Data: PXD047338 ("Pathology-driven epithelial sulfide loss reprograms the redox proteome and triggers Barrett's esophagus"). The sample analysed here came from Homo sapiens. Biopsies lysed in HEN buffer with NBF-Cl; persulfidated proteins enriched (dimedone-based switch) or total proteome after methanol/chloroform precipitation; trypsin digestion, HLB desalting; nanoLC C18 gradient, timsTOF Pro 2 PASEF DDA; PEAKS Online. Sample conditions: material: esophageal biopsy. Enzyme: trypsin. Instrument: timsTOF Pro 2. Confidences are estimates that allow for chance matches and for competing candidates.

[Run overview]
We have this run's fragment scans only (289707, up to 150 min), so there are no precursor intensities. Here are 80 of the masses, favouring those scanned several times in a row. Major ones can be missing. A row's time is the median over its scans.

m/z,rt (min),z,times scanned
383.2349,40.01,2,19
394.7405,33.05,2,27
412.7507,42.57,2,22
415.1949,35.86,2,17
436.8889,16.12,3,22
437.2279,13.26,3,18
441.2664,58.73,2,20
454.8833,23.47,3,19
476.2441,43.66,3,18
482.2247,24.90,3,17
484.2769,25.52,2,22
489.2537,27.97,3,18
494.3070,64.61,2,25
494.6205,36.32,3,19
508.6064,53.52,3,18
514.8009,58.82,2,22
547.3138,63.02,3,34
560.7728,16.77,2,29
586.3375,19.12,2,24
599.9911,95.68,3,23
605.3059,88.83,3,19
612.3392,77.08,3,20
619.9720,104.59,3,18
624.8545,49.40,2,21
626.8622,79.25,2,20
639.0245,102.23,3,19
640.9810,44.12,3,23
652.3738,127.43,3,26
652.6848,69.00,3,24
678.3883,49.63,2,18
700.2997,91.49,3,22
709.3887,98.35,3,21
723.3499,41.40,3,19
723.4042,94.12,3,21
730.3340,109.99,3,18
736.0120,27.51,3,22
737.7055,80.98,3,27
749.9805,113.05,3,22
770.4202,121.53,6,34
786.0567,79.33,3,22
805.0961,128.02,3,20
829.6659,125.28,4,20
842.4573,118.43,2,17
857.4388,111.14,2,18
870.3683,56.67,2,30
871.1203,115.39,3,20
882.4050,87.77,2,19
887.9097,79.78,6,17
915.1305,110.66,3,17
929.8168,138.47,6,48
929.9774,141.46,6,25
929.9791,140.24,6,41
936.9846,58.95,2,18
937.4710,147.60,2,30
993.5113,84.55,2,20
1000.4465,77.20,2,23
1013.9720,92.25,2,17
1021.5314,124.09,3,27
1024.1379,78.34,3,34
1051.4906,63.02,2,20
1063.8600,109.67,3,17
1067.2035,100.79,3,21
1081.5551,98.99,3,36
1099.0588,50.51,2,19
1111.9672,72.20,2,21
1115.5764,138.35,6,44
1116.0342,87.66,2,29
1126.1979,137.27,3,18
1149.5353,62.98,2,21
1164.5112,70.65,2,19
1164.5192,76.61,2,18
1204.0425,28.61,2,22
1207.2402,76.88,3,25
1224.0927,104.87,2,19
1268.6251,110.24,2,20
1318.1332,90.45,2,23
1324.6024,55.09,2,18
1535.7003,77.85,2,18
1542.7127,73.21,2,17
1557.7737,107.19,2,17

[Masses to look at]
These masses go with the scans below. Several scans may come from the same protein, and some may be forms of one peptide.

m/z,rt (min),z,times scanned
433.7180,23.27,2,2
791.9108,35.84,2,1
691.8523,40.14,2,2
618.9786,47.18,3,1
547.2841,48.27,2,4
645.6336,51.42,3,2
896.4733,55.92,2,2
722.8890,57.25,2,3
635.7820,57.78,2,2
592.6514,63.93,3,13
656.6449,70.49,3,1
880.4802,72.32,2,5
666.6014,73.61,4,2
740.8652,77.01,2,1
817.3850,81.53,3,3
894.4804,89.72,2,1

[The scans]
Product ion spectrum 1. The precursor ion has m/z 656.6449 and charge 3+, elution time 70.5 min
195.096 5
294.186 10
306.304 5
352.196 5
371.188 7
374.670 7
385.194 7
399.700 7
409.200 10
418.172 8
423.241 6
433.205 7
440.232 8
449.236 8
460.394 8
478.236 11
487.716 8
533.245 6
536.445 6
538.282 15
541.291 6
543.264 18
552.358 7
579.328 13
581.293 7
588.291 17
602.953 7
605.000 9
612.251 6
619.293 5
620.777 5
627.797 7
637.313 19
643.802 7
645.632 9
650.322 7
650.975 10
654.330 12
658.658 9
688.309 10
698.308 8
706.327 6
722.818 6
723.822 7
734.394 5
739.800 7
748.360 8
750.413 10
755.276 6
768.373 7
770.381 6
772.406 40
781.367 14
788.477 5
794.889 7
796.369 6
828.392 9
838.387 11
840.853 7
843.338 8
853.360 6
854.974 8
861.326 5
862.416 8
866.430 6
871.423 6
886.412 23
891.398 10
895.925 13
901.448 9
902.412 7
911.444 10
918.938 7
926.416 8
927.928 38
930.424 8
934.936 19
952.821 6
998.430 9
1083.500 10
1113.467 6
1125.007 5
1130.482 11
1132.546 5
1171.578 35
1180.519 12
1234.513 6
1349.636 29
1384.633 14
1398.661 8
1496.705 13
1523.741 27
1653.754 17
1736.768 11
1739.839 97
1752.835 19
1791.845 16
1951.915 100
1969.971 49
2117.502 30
What each peak is: 294.186 y2, 409.200 y3, 637.313 y5, 750.413 y6, 627.797 y10 2+, 1523.741 y12, 1739.839 y14, 927.928 y15 2+, 918.938 y15-H2O 2+, 543.264 b9-H2O 2+, 902.412 b15-H2O 2+, 650.975 p-NH3 3+
ID: LDSELRNM(+15.99)QDLVEDFK, 95%
Source protein: Keratin, type II cytoskeletal 5 (KRT5, P13647) (or a close relative), a common contaminant

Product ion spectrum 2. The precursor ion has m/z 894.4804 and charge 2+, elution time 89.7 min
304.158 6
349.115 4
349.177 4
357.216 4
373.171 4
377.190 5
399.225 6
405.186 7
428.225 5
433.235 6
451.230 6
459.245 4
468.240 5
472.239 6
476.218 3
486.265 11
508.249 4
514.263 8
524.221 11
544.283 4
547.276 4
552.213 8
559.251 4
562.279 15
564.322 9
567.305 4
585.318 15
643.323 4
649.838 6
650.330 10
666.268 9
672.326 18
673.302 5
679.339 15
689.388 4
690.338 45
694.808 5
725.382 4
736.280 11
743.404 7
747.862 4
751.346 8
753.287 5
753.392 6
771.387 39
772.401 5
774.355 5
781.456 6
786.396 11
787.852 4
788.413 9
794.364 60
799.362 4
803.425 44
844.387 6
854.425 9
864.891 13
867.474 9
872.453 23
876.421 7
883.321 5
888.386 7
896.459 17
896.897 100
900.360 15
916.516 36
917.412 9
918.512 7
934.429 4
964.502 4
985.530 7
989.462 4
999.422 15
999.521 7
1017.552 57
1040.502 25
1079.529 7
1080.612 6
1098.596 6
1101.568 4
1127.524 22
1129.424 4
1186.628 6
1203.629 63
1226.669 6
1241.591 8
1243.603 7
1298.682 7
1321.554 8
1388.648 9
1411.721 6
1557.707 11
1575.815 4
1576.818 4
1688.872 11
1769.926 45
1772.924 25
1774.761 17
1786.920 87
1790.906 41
What each peak is: 433.235 y4, 562.279 y5, 690.338 y6, 803.425 y7, 916.516 y8, 1017.552 y9, 1203.629 y10, 1575.815 y13, 788.413 y13 2+, 1688.872 y14, 585.318 b5, 771.387 b6, 872.453 b7, 985.530 b8, 1098.596 b9, 1226.669 b10, 672.326 y6-H2O, 673.302 y6-NH3, 786.396 y7-NH3, 1186.628 y10-NH3, 567.305 b5-H2O, 753.392 b6-H2O, 854.425 b7-H2O, 1080.612 b9-H2O, 743.404 a6, 373.171 int DTK(+27.99), 559.251 int DTK(+27.99)W, 1576.818 y13 M+1
ID: VLDTK(+27.99)WTLLQEQGTK, 90%
Source protein: Keratin, type II cytoskeletal 5 (KRT5, P13647) (or a close relative), a common contaminant

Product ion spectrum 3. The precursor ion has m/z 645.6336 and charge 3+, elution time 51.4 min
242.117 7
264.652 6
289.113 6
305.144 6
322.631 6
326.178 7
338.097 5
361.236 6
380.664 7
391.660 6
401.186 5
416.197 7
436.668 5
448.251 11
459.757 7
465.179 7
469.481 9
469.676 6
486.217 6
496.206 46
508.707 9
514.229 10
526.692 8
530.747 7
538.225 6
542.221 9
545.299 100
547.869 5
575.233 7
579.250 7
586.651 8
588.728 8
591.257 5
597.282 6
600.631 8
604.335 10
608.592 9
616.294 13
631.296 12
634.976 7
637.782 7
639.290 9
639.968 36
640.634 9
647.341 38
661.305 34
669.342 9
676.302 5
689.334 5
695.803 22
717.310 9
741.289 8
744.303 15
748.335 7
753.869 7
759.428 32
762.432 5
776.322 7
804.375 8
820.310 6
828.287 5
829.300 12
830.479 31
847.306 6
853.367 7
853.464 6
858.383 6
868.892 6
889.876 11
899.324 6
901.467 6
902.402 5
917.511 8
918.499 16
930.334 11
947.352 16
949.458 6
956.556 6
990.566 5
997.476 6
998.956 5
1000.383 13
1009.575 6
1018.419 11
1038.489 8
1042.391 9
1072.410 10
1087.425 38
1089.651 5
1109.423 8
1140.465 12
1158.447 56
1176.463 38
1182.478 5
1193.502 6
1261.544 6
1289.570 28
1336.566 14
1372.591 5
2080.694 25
What each peak is: 448.251 y4, 545.299 y5, 759.428 y7, 830.479 y8, 917.511 y9, 289.113 b4, 947.352 b9, 1018.419 b10, 1176.463 b12, 588.728 b12 2+, 1289.570 b13, 695.803 b14 2+, 514.229 b6-H3PO4, 661.305 b7-H3PO4, 748.335 b8-H3PO4, 829.300 b8-NH3, 930.334 b9-NH3, 465.179 b9-H2O 2+, 1000.383 b10-H2O, 1087.425 b11-H2O, 1158.447 b12-H2O, 1372.591 b14-H2O, 639.968 p-NH3 3+
ID: SGGSRS(+79.97)FSTASAITPSVSR, 50% or SGGS(+79.97)RSFSTASAITPSVSR, 20% or S(+79.97)GGSRSFSTASAITPSVSR, 10% or SGGSRSFS(+79.97)TASAITPSVSR, 10%
Source protein: Keratin, type II cytoskeletal 5 (KRT5, P13647) (or a close relative), a common contaminant

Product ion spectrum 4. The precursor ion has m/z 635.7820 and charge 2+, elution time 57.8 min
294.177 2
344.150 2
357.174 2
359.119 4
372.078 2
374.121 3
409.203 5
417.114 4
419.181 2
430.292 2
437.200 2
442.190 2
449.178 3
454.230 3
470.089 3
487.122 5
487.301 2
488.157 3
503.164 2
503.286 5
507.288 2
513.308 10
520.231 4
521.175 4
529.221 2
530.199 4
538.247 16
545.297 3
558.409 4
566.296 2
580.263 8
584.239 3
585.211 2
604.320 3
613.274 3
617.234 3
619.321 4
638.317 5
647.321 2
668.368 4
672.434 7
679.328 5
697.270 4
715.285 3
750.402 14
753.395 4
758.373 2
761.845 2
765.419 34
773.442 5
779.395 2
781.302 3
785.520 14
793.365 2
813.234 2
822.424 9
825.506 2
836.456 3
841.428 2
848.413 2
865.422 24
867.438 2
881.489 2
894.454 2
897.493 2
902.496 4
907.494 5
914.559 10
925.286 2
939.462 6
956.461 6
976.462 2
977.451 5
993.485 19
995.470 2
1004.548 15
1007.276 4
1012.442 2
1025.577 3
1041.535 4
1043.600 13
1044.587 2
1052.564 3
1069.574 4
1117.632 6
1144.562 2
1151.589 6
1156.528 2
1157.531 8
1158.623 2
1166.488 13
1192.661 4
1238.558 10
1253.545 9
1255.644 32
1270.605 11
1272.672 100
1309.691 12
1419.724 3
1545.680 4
What each peak is: 294.177 y2, 409.203 y3, 538.247 y4, 750.402 y6, 865.422 y7, 993.485 y8, 1156.528 y9, 521.175 b4, 520.231 y4-H2O, 619.321 y5-H2O, 848.413 y7-NH3, 976.462 y8-NH3, 503.164 b4-H2O, 617.234 b5-NH3
ID: NM(+31.99)QDLVEDFK, 85%
Source protein: Keratin, type II cytoskeletal 5 (KRT5, P13647) (or a close relative), a common contaminant

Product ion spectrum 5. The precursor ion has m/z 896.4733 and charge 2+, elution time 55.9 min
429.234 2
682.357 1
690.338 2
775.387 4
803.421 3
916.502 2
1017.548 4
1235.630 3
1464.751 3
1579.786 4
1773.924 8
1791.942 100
Relative to scan 2, this peptide measures about 3.99 Da heavier. Shared peaks include that scan's y6, y7, y8 and y9. Shifted by that mass: that scan's b6 to 775.387, y13 to 1579.786.
What each peak is: 690.338 y6, 803.421 y7, 916.502 y8, 1017.548 y9, 1235.630 y10, 682.357 y11 2+, 1464.751 y12, 1579.786 y13, 429.234 b4, 775.387 b6, 1791.942 p
ID: VLDTKW(+31.99)TLLQEQGTK, 90%
Source protein: Keratin, type II cytoskeletal 5 (KRT5, P13647) (or a close relative), a common contaminant

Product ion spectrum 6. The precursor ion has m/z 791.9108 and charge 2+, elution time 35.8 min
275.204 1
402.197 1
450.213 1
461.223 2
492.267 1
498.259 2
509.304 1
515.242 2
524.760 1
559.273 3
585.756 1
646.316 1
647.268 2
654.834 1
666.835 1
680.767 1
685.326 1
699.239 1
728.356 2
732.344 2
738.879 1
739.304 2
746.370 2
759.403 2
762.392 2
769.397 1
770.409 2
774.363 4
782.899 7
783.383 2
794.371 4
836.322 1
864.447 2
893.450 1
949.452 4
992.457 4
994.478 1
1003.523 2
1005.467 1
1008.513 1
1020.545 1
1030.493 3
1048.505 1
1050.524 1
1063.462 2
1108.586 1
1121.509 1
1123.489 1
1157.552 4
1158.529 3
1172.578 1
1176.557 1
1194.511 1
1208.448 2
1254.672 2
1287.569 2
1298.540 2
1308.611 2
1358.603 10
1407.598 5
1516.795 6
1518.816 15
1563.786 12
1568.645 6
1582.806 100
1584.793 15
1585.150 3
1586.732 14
What each peak is: 275.204 y2, 559.273 b5, 949.452 b8, 1048.505 b9, 524.760 b9 2+, 1308.611 b11, 654.834 y11-NH3 2+, 1030.493 b9-H2O, 782.899 p-H2O 2+, 783.383 p-NH3 2+, 1582.806 p
ID: RTTAENEFVM(+15.99)LKK, 90%
Source protein: Keratin, type II cytoskeletal 5 (KRT5, P13647) (or a close relative), a common contaminant

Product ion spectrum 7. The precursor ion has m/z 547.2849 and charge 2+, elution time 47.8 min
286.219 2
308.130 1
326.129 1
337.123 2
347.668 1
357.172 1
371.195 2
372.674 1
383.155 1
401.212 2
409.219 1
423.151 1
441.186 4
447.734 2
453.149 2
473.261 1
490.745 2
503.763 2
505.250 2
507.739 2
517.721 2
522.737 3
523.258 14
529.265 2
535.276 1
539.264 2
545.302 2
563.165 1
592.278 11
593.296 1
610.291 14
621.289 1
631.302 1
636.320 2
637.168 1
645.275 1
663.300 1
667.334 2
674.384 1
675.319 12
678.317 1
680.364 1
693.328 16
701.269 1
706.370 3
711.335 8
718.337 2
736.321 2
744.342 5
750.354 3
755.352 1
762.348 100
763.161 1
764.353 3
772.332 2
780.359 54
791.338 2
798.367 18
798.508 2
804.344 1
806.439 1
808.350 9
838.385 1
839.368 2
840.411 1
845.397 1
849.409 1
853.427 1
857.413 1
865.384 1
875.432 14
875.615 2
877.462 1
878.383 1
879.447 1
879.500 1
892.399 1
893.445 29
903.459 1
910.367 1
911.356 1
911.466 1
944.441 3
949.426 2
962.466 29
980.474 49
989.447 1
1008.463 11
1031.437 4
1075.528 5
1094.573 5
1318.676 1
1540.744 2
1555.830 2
What each peak is: no ion series assigned
ID: no confident match

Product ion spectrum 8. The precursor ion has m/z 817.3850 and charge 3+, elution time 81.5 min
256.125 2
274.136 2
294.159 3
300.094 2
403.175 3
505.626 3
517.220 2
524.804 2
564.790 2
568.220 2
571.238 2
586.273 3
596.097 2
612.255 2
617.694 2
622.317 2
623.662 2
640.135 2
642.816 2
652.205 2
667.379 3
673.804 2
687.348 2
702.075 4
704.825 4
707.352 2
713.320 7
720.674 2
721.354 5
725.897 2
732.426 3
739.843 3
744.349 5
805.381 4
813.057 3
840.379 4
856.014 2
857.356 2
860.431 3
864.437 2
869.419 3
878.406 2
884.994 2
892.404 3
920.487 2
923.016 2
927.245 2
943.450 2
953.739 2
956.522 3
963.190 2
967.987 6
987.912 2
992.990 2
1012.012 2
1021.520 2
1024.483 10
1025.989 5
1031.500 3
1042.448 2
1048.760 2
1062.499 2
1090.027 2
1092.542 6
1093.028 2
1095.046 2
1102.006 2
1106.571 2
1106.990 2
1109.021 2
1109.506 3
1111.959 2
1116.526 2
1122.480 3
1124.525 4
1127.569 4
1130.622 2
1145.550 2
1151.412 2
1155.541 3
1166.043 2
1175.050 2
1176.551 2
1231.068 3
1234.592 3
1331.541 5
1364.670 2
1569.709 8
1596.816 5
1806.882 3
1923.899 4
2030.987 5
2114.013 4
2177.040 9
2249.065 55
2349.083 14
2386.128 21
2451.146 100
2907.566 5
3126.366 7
What each peak is: 571.238 y4, 713.320 y6, 1042.448 y9, 1024.483 y17 2+, 2177.040 y18, 1124.525 y19 2+, 2349.083 y20, 1175.050 y20 2+, 274.136 b3, 403.175 b4, 517.220 b5, 892.404 b8, 869.419 b15 2+, 1166.043 y20-H2O 2+, 256.125 b3-H2O
ID: TTAENEFVM(+15.99)LKKDVDAAYM(+15.99)NK, 90%
Source protein: Keratin, type II cytoskeletal 5 (KRT5, P13647) (or a close relative), a common contaminant

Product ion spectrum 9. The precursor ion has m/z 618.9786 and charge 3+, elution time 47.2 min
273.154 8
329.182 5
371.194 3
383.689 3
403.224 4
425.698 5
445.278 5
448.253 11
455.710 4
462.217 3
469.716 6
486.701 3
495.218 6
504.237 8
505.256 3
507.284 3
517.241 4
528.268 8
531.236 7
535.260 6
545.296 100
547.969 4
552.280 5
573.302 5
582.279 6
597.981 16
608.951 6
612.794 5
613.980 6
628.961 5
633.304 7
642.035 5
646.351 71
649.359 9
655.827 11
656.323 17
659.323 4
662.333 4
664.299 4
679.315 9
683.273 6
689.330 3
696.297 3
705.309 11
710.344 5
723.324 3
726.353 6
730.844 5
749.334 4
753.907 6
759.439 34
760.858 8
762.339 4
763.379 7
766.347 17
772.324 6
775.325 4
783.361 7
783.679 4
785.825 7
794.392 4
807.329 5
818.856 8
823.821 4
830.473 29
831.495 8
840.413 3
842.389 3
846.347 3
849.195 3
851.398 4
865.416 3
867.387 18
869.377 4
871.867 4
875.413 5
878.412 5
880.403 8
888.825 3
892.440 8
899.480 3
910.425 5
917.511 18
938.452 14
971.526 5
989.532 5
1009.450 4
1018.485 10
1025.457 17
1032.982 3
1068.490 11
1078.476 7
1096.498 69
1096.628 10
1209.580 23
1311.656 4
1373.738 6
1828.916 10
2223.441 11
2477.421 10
What each peak is: 448.253 y4, 545.296 y5, 273.154 y5 2+, 646.351 y6, 759.439 y7, 830.473 y8, 917.511 y9, 679.315 b7, 766.347 b8, 867.387 b9, 469.716 b10 2+, 1025.457 b11, 1096.498 b12, 1209.580 b13, 655.827 b14 2+, 528.268 y5-NH3, 899.480 y9-H2O, 971.526 y10-NH3, 749.334 b8-NH3, 504.237 b11-H2O 2+, 1078.476 b12-H2O, 371.194 int PSVS, 656.323 b14 2+ M+1
ID: SGGSRSFSTASAITPSVSR, 99%
Source protein: Keratin, type II cytoskeletal 5 (KRT5, P13647) (or a close relative), a common contaminant

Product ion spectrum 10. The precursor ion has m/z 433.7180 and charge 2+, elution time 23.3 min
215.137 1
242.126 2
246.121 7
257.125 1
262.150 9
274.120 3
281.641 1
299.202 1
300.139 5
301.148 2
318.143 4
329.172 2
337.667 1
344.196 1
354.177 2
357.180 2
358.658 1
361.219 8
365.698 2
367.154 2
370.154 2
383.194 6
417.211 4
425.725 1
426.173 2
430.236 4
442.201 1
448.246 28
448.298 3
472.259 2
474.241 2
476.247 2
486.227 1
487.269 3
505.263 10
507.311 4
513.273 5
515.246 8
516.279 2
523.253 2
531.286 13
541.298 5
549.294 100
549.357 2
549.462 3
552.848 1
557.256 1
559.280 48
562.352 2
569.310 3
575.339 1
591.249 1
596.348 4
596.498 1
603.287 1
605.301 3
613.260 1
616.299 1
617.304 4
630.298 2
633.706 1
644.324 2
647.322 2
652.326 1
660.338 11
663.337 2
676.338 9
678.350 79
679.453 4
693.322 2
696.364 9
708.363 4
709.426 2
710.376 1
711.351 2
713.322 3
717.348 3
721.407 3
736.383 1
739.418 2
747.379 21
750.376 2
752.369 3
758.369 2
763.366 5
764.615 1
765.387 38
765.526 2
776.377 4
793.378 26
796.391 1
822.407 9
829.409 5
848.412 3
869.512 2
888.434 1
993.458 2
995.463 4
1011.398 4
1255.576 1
What each peak is: 262.150 y2, 361.219 y3, 448.246 y4, 531.286 y5, 678.350 y6, 765.387 y7, 383.194 y7 2+, 605.301 b6, 344.196 y3-NH3, 430.236 y4-H2O, 513.273 y5-H2O, 660.338 y6-H2O, 747.379 y7-H2O, 318.143 b3-H2O, 417.211 int FT(-18.01)SV
ID: TSFT(-18.01)SVSR, 75% or TS(-18.01)FTSVSR, 5% or TSFTS(-18.01)VSR, 5%
Source protein: Keratin, type II cytoskeletal 5 (KRT5, P13647) (or a close relative), a common contaminant

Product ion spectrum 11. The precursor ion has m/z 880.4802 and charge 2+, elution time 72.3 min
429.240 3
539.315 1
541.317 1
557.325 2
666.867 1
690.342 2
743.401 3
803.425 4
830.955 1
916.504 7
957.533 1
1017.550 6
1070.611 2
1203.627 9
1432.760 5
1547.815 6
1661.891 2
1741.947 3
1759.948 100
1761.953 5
Compared with scan 2, the neutral mass is about 28.00 Da lighter. Shared peaks include scan 2's y6, y7, y8, y9 and y10. Moved by the same mass: scan 2's b5 to 557.325, b6 to 743.401, b8 to 957.533, b9 to 1070.611, y13 to 1547.815.
What each peak is: 690.342 y6, 803.425 y7, 916.504 y8, 1017.550 y9, 1203.627 y10, 1432.760 y12, 1547.815 y13, 830.955 y14 2+, 429.240 b4, 557.325 b5, 743.401 b6, 957.533 b8, 1070.611 b9, 539.315 b5-H2O, 1759.948 p
ID: VLDTKWTLLQEQGTK, 99%
Source protein: Keratin, type II cytoskeletal 5 (KRT5, P13647) (or a close relative), a common contaminant

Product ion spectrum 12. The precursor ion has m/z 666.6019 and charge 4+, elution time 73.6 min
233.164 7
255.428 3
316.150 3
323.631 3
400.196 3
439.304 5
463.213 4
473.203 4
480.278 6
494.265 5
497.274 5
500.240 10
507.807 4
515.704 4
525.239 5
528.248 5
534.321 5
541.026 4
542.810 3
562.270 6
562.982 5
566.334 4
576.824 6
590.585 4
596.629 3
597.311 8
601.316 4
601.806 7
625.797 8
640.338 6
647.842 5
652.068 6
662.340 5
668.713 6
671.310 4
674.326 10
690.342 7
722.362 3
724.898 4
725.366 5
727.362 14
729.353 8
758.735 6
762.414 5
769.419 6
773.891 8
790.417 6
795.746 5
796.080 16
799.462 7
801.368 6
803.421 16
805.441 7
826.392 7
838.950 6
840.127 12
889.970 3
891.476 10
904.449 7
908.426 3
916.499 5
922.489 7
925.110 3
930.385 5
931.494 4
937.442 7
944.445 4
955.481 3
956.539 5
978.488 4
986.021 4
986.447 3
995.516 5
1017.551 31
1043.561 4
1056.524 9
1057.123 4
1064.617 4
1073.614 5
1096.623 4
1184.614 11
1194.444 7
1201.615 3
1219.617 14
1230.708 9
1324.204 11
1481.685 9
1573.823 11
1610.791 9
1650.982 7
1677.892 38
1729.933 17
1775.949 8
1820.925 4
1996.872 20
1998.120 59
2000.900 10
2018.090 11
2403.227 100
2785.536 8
Relative to scan 11, the neutral mass is about 903.43 Da heavier. Recurring here: scan 11's y6, y7, y8 and y9.
What each peak is: 690.342 y6, 803.421 y7, 916.499 y8, 1017.551 y9, 1219.617 y10, 724.898 y12 2+, 838.950 y14 2+, 1775.949 y15, 2018.090 y17, 758.735 y19 3+, 2403.227 y20, 494.265 b8 2+, 1201.615 y10-H2O, 601.316 y10-H2O 2+, 601.806 y10-NH3 2+, 773.891 y13-NH3 2+, 922.489 b15-NH3 2+, 233.164 a2, 662.340 p-NH3 4+
ID: FLEQQNKVLDTKW(+15.99)TLLQEQGTK, 90%
Source protein: Keratin, type II cytoskeletal 5 (KRT5, P13647) (or a close relative), a common contaminant

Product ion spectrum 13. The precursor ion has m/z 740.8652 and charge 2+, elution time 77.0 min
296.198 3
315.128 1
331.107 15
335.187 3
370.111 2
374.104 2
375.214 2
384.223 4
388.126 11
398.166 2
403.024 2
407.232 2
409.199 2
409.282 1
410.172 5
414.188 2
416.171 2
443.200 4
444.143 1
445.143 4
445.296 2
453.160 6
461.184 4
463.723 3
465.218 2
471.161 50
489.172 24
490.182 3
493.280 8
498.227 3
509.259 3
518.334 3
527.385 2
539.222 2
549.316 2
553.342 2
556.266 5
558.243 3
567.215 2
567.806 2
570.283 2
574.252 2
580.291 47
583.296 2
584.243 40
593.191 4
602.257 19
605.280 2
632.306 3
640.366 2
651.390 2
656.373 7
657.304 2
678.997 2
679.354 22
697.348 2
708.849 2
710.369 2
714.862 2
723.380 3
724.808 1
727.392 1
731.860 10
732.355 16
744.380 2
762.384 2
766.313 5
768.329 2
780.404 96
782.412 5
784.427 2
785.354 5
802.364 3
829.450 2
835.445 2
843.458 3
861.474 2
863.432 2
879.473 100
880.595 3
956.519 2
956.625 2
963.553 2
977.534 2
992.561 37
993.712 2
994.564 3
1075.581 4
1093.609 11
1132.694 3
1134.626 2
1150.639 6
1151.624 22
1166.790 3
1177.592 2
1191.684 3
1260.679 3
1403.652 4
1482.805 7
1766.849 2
What each peak is: no ion series assigned
ID: unassigned

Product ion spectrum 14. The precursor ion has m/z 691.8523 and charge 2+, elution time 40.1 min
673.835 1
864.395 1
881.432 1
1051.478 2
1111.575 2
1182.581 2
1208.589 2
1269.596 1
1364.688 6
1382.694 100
What each peak is: 881.432 y8, 1182.581 y11, 1269.596 y12, 1208.589 b12, 864.395 y8-NH3, 1051.478 y10-H2O, 1382.694 p
ID: ISISTSGGSFRN(+0.98)R, 85%
Source protein: Keratin, type II cytoskeletal 5 (KRT5, P13647) (or a close relative), a common contaminant

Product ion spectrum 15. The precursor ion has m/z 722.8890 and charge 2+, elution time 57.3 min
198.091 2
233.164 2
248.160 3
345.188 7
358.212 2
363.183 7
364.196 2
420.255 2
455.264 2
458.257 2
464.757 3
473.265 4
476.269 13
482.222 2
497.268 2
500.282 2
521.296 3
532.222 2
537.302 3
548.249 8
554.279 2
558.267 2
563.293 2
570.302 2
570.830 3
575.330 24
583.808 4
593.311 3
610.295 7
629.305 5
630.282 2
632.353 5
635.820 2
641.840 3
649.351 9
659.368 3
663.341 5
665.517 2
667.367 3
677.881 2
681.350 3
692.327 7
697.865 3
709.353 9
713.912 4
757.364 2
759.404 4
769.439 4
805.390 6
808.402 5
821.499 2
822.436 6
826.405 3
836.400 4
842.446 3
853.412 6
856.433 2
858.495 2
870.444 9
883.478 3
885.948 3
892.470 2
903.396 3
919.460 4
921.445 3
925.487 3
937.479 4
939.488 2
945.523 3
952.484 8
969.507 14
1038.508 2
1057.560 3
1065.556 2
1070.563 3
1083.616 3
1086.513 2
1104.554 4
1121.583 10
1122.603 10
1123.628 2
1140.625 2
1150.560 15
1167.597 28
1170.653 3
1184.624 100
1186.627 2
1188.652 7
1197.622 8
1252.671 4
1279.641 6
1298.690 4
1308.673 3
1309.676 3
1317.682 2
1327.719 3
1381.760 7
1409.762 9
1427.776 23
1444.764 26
What each peak is: 248.160 y2, 363.183 y3, 476.269 y4, 575.330 y5, 945.523 y8, 473.265 y8 2+, 537.302 y9 2+, 1184.624 y10, 649.351 y11 2+, 870.444 b7, 969.507 b8, 1197.622 b10, 1298.690 b11, 458.257 y4-H2O, 464.757 y8-NH3 2+, 1167.597 y10-NH3, 583.808 y10-H2O 2+, 610.295 b5-H2O, 853.412 b7-NH3, 952.484 b8-NH3, 1065.556 b9-NH3, 233.164 a2, 842.446 a7, 1444.764 p
ID: FLE(-18.01)QQNKVLDTK, 90%
Source protein: Keratin, type II cytoskeletal 5 (KRT5, P13647) (or a close relative), a common contaminant

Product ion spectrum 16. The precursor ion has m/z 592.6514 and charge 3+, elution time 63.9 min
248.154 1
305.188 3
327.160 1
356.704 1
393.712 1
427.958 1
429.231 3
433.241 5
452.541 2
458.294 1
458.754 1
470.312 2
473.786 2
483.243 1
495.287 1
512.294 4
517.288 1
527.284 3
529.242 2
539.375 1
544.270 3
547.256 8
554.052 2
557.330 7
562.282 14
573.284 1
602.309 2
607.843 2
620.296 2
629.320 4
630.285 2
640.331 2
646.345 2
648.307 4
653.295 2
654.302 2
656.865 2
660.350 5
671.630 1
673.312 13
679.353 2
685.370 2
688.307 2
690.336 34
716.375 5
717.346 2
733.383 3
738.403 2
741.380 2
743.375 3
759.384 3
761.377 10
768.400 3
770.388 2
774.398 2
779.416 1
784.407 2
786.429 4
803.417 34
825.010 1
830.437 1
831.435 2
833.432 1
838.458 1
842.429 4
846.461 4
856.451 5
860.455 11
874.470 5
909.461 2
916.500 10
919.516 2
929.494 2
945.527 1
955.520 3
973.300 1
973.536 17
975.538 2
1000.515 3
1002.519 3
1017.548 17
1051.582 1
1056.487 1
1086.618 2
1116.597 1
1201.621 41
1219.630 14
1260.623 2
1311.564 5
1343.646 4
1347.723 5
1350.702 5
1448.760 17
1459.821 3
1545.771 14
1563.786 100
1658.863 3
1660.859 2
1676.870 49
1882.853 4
Compared with scan 11, the neutral mass is about 15.99 Da heavier. Shared peaks include scan 11's b4, b5, y6, y7, y8 and y9. Shifted by that mass: that scan's b8 to 973.536, b9 to 1086.618, y10 to 1219.630, y12 to 1448.760, y13 to 1563.786.
What each peak is: 305.188 y3, 433.241 y4, 562.282 y5, 690.336 y6, 803.417 y7, 916.500 y8, 458.754 y8 2+, 1017.548 y9, 1219.630 y10, 1347.723 y11, 1448.760 y12, 1563.786 y13, 1676.870 y14, 429.231 b4, 557.330 b5, 860.455 b7, 973.536 b8, 1086.618 b9, 607.843 b10 2+, 544.270 y5-H2O, 673.312 y6-NH3, 1000.515 y9-NH3, 1201.621 y10-H2O, 716.375 y12-NH3 2+, 1545.771 y13-H2O, 1658.863 y14-H2O, 830.437 y14-NH3 2+, 741.380 b6-H2O, 842.429 b7-H2O, 955.520 b8-H2O
ID: VLDTKW(+15.99)TLLQEQGTK, 75%
Source protein: Keratin, type II cytoskeletal 5 (KRT5, P13647) (or a close relative), a common contaminant, if the peptide is right

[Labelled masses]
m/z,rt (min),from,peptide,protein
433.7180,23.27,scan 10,TSFT(-18.01)SVSR (site uncertain),"KRT5 (or a close relative), a contaminant"
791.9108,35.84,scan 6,RTTAENEFVM(+15.99)LKK,"KRT5 (or a close relative), a contaminant"
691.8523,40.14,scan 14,ISISTSGGSFRN(+0.98)R,"KRT5 (or a close relative), a contaminant"
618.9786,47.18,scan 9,SGGSRSFSTASAITPSVSR,"KRT5 (or a close relative), a contaminant"
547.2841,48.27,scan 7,not assigned,-
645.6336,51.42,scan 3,SGGSRS(+79.97)FSTASAITPSVSR (site uncertain),"KRT5 (or a close relative), a contaminant"
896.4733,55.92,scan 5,VLDTKW(+31.99)TLLQEQGTK,"KRT5 (or a close relative), a contaminant"
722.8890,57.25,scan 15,FLE(-18.01)QQNKVLDTK,"KRT5 (or a close relative), a contaminant"
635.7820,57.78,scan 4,NM(+31.99)QDLVEDFK,"KRT5 (or a close relative), a contaminant"
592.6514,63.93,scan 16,VLDTKW(+15.99)TLLQEQGTK (uncertain),"KRT5 (or a close relative), a contaminant, if the peptide is right"
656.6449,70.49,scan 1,LDSELRNM(+15.99)QDLVEDFK,"KRT5 (or a close relative), a contaminant"
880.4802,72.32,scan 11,VLDTKWTLLQEQGTK,"KRT5 (or a close relative), a contaminant"
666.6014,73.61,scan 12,FLEQQNKVLDTKW(+15.99)TLLQEQGTK,"KRT5 (or a close relative), a contaminant"
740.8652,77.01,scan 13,not assigned,-
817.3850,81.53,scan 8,TTAENEFVM(+15.99)LKKDVDAAYM(+15.99)NK,"KRT5 (or a close relative), a contaminant"
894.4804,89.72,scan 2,VLDTK(+27.99)WTLLQEQGTK,"KRT5 (or a close relative), a contaminant"

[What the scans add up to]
- Scans 1, 2, 3, 4, 5, 6, 8, 9, 10, 11, 12, 14 and 15: 10 peptides of Keratin, type II cytoskeletal 5 (KRT5, P13647), a common contaminant. These scans cover residues 11-37, 74-86, 188-209, 240-255 and 265-286 of its 590 residues. 3 of the peptides could also come from a close relative. Scan 16 may belong here too.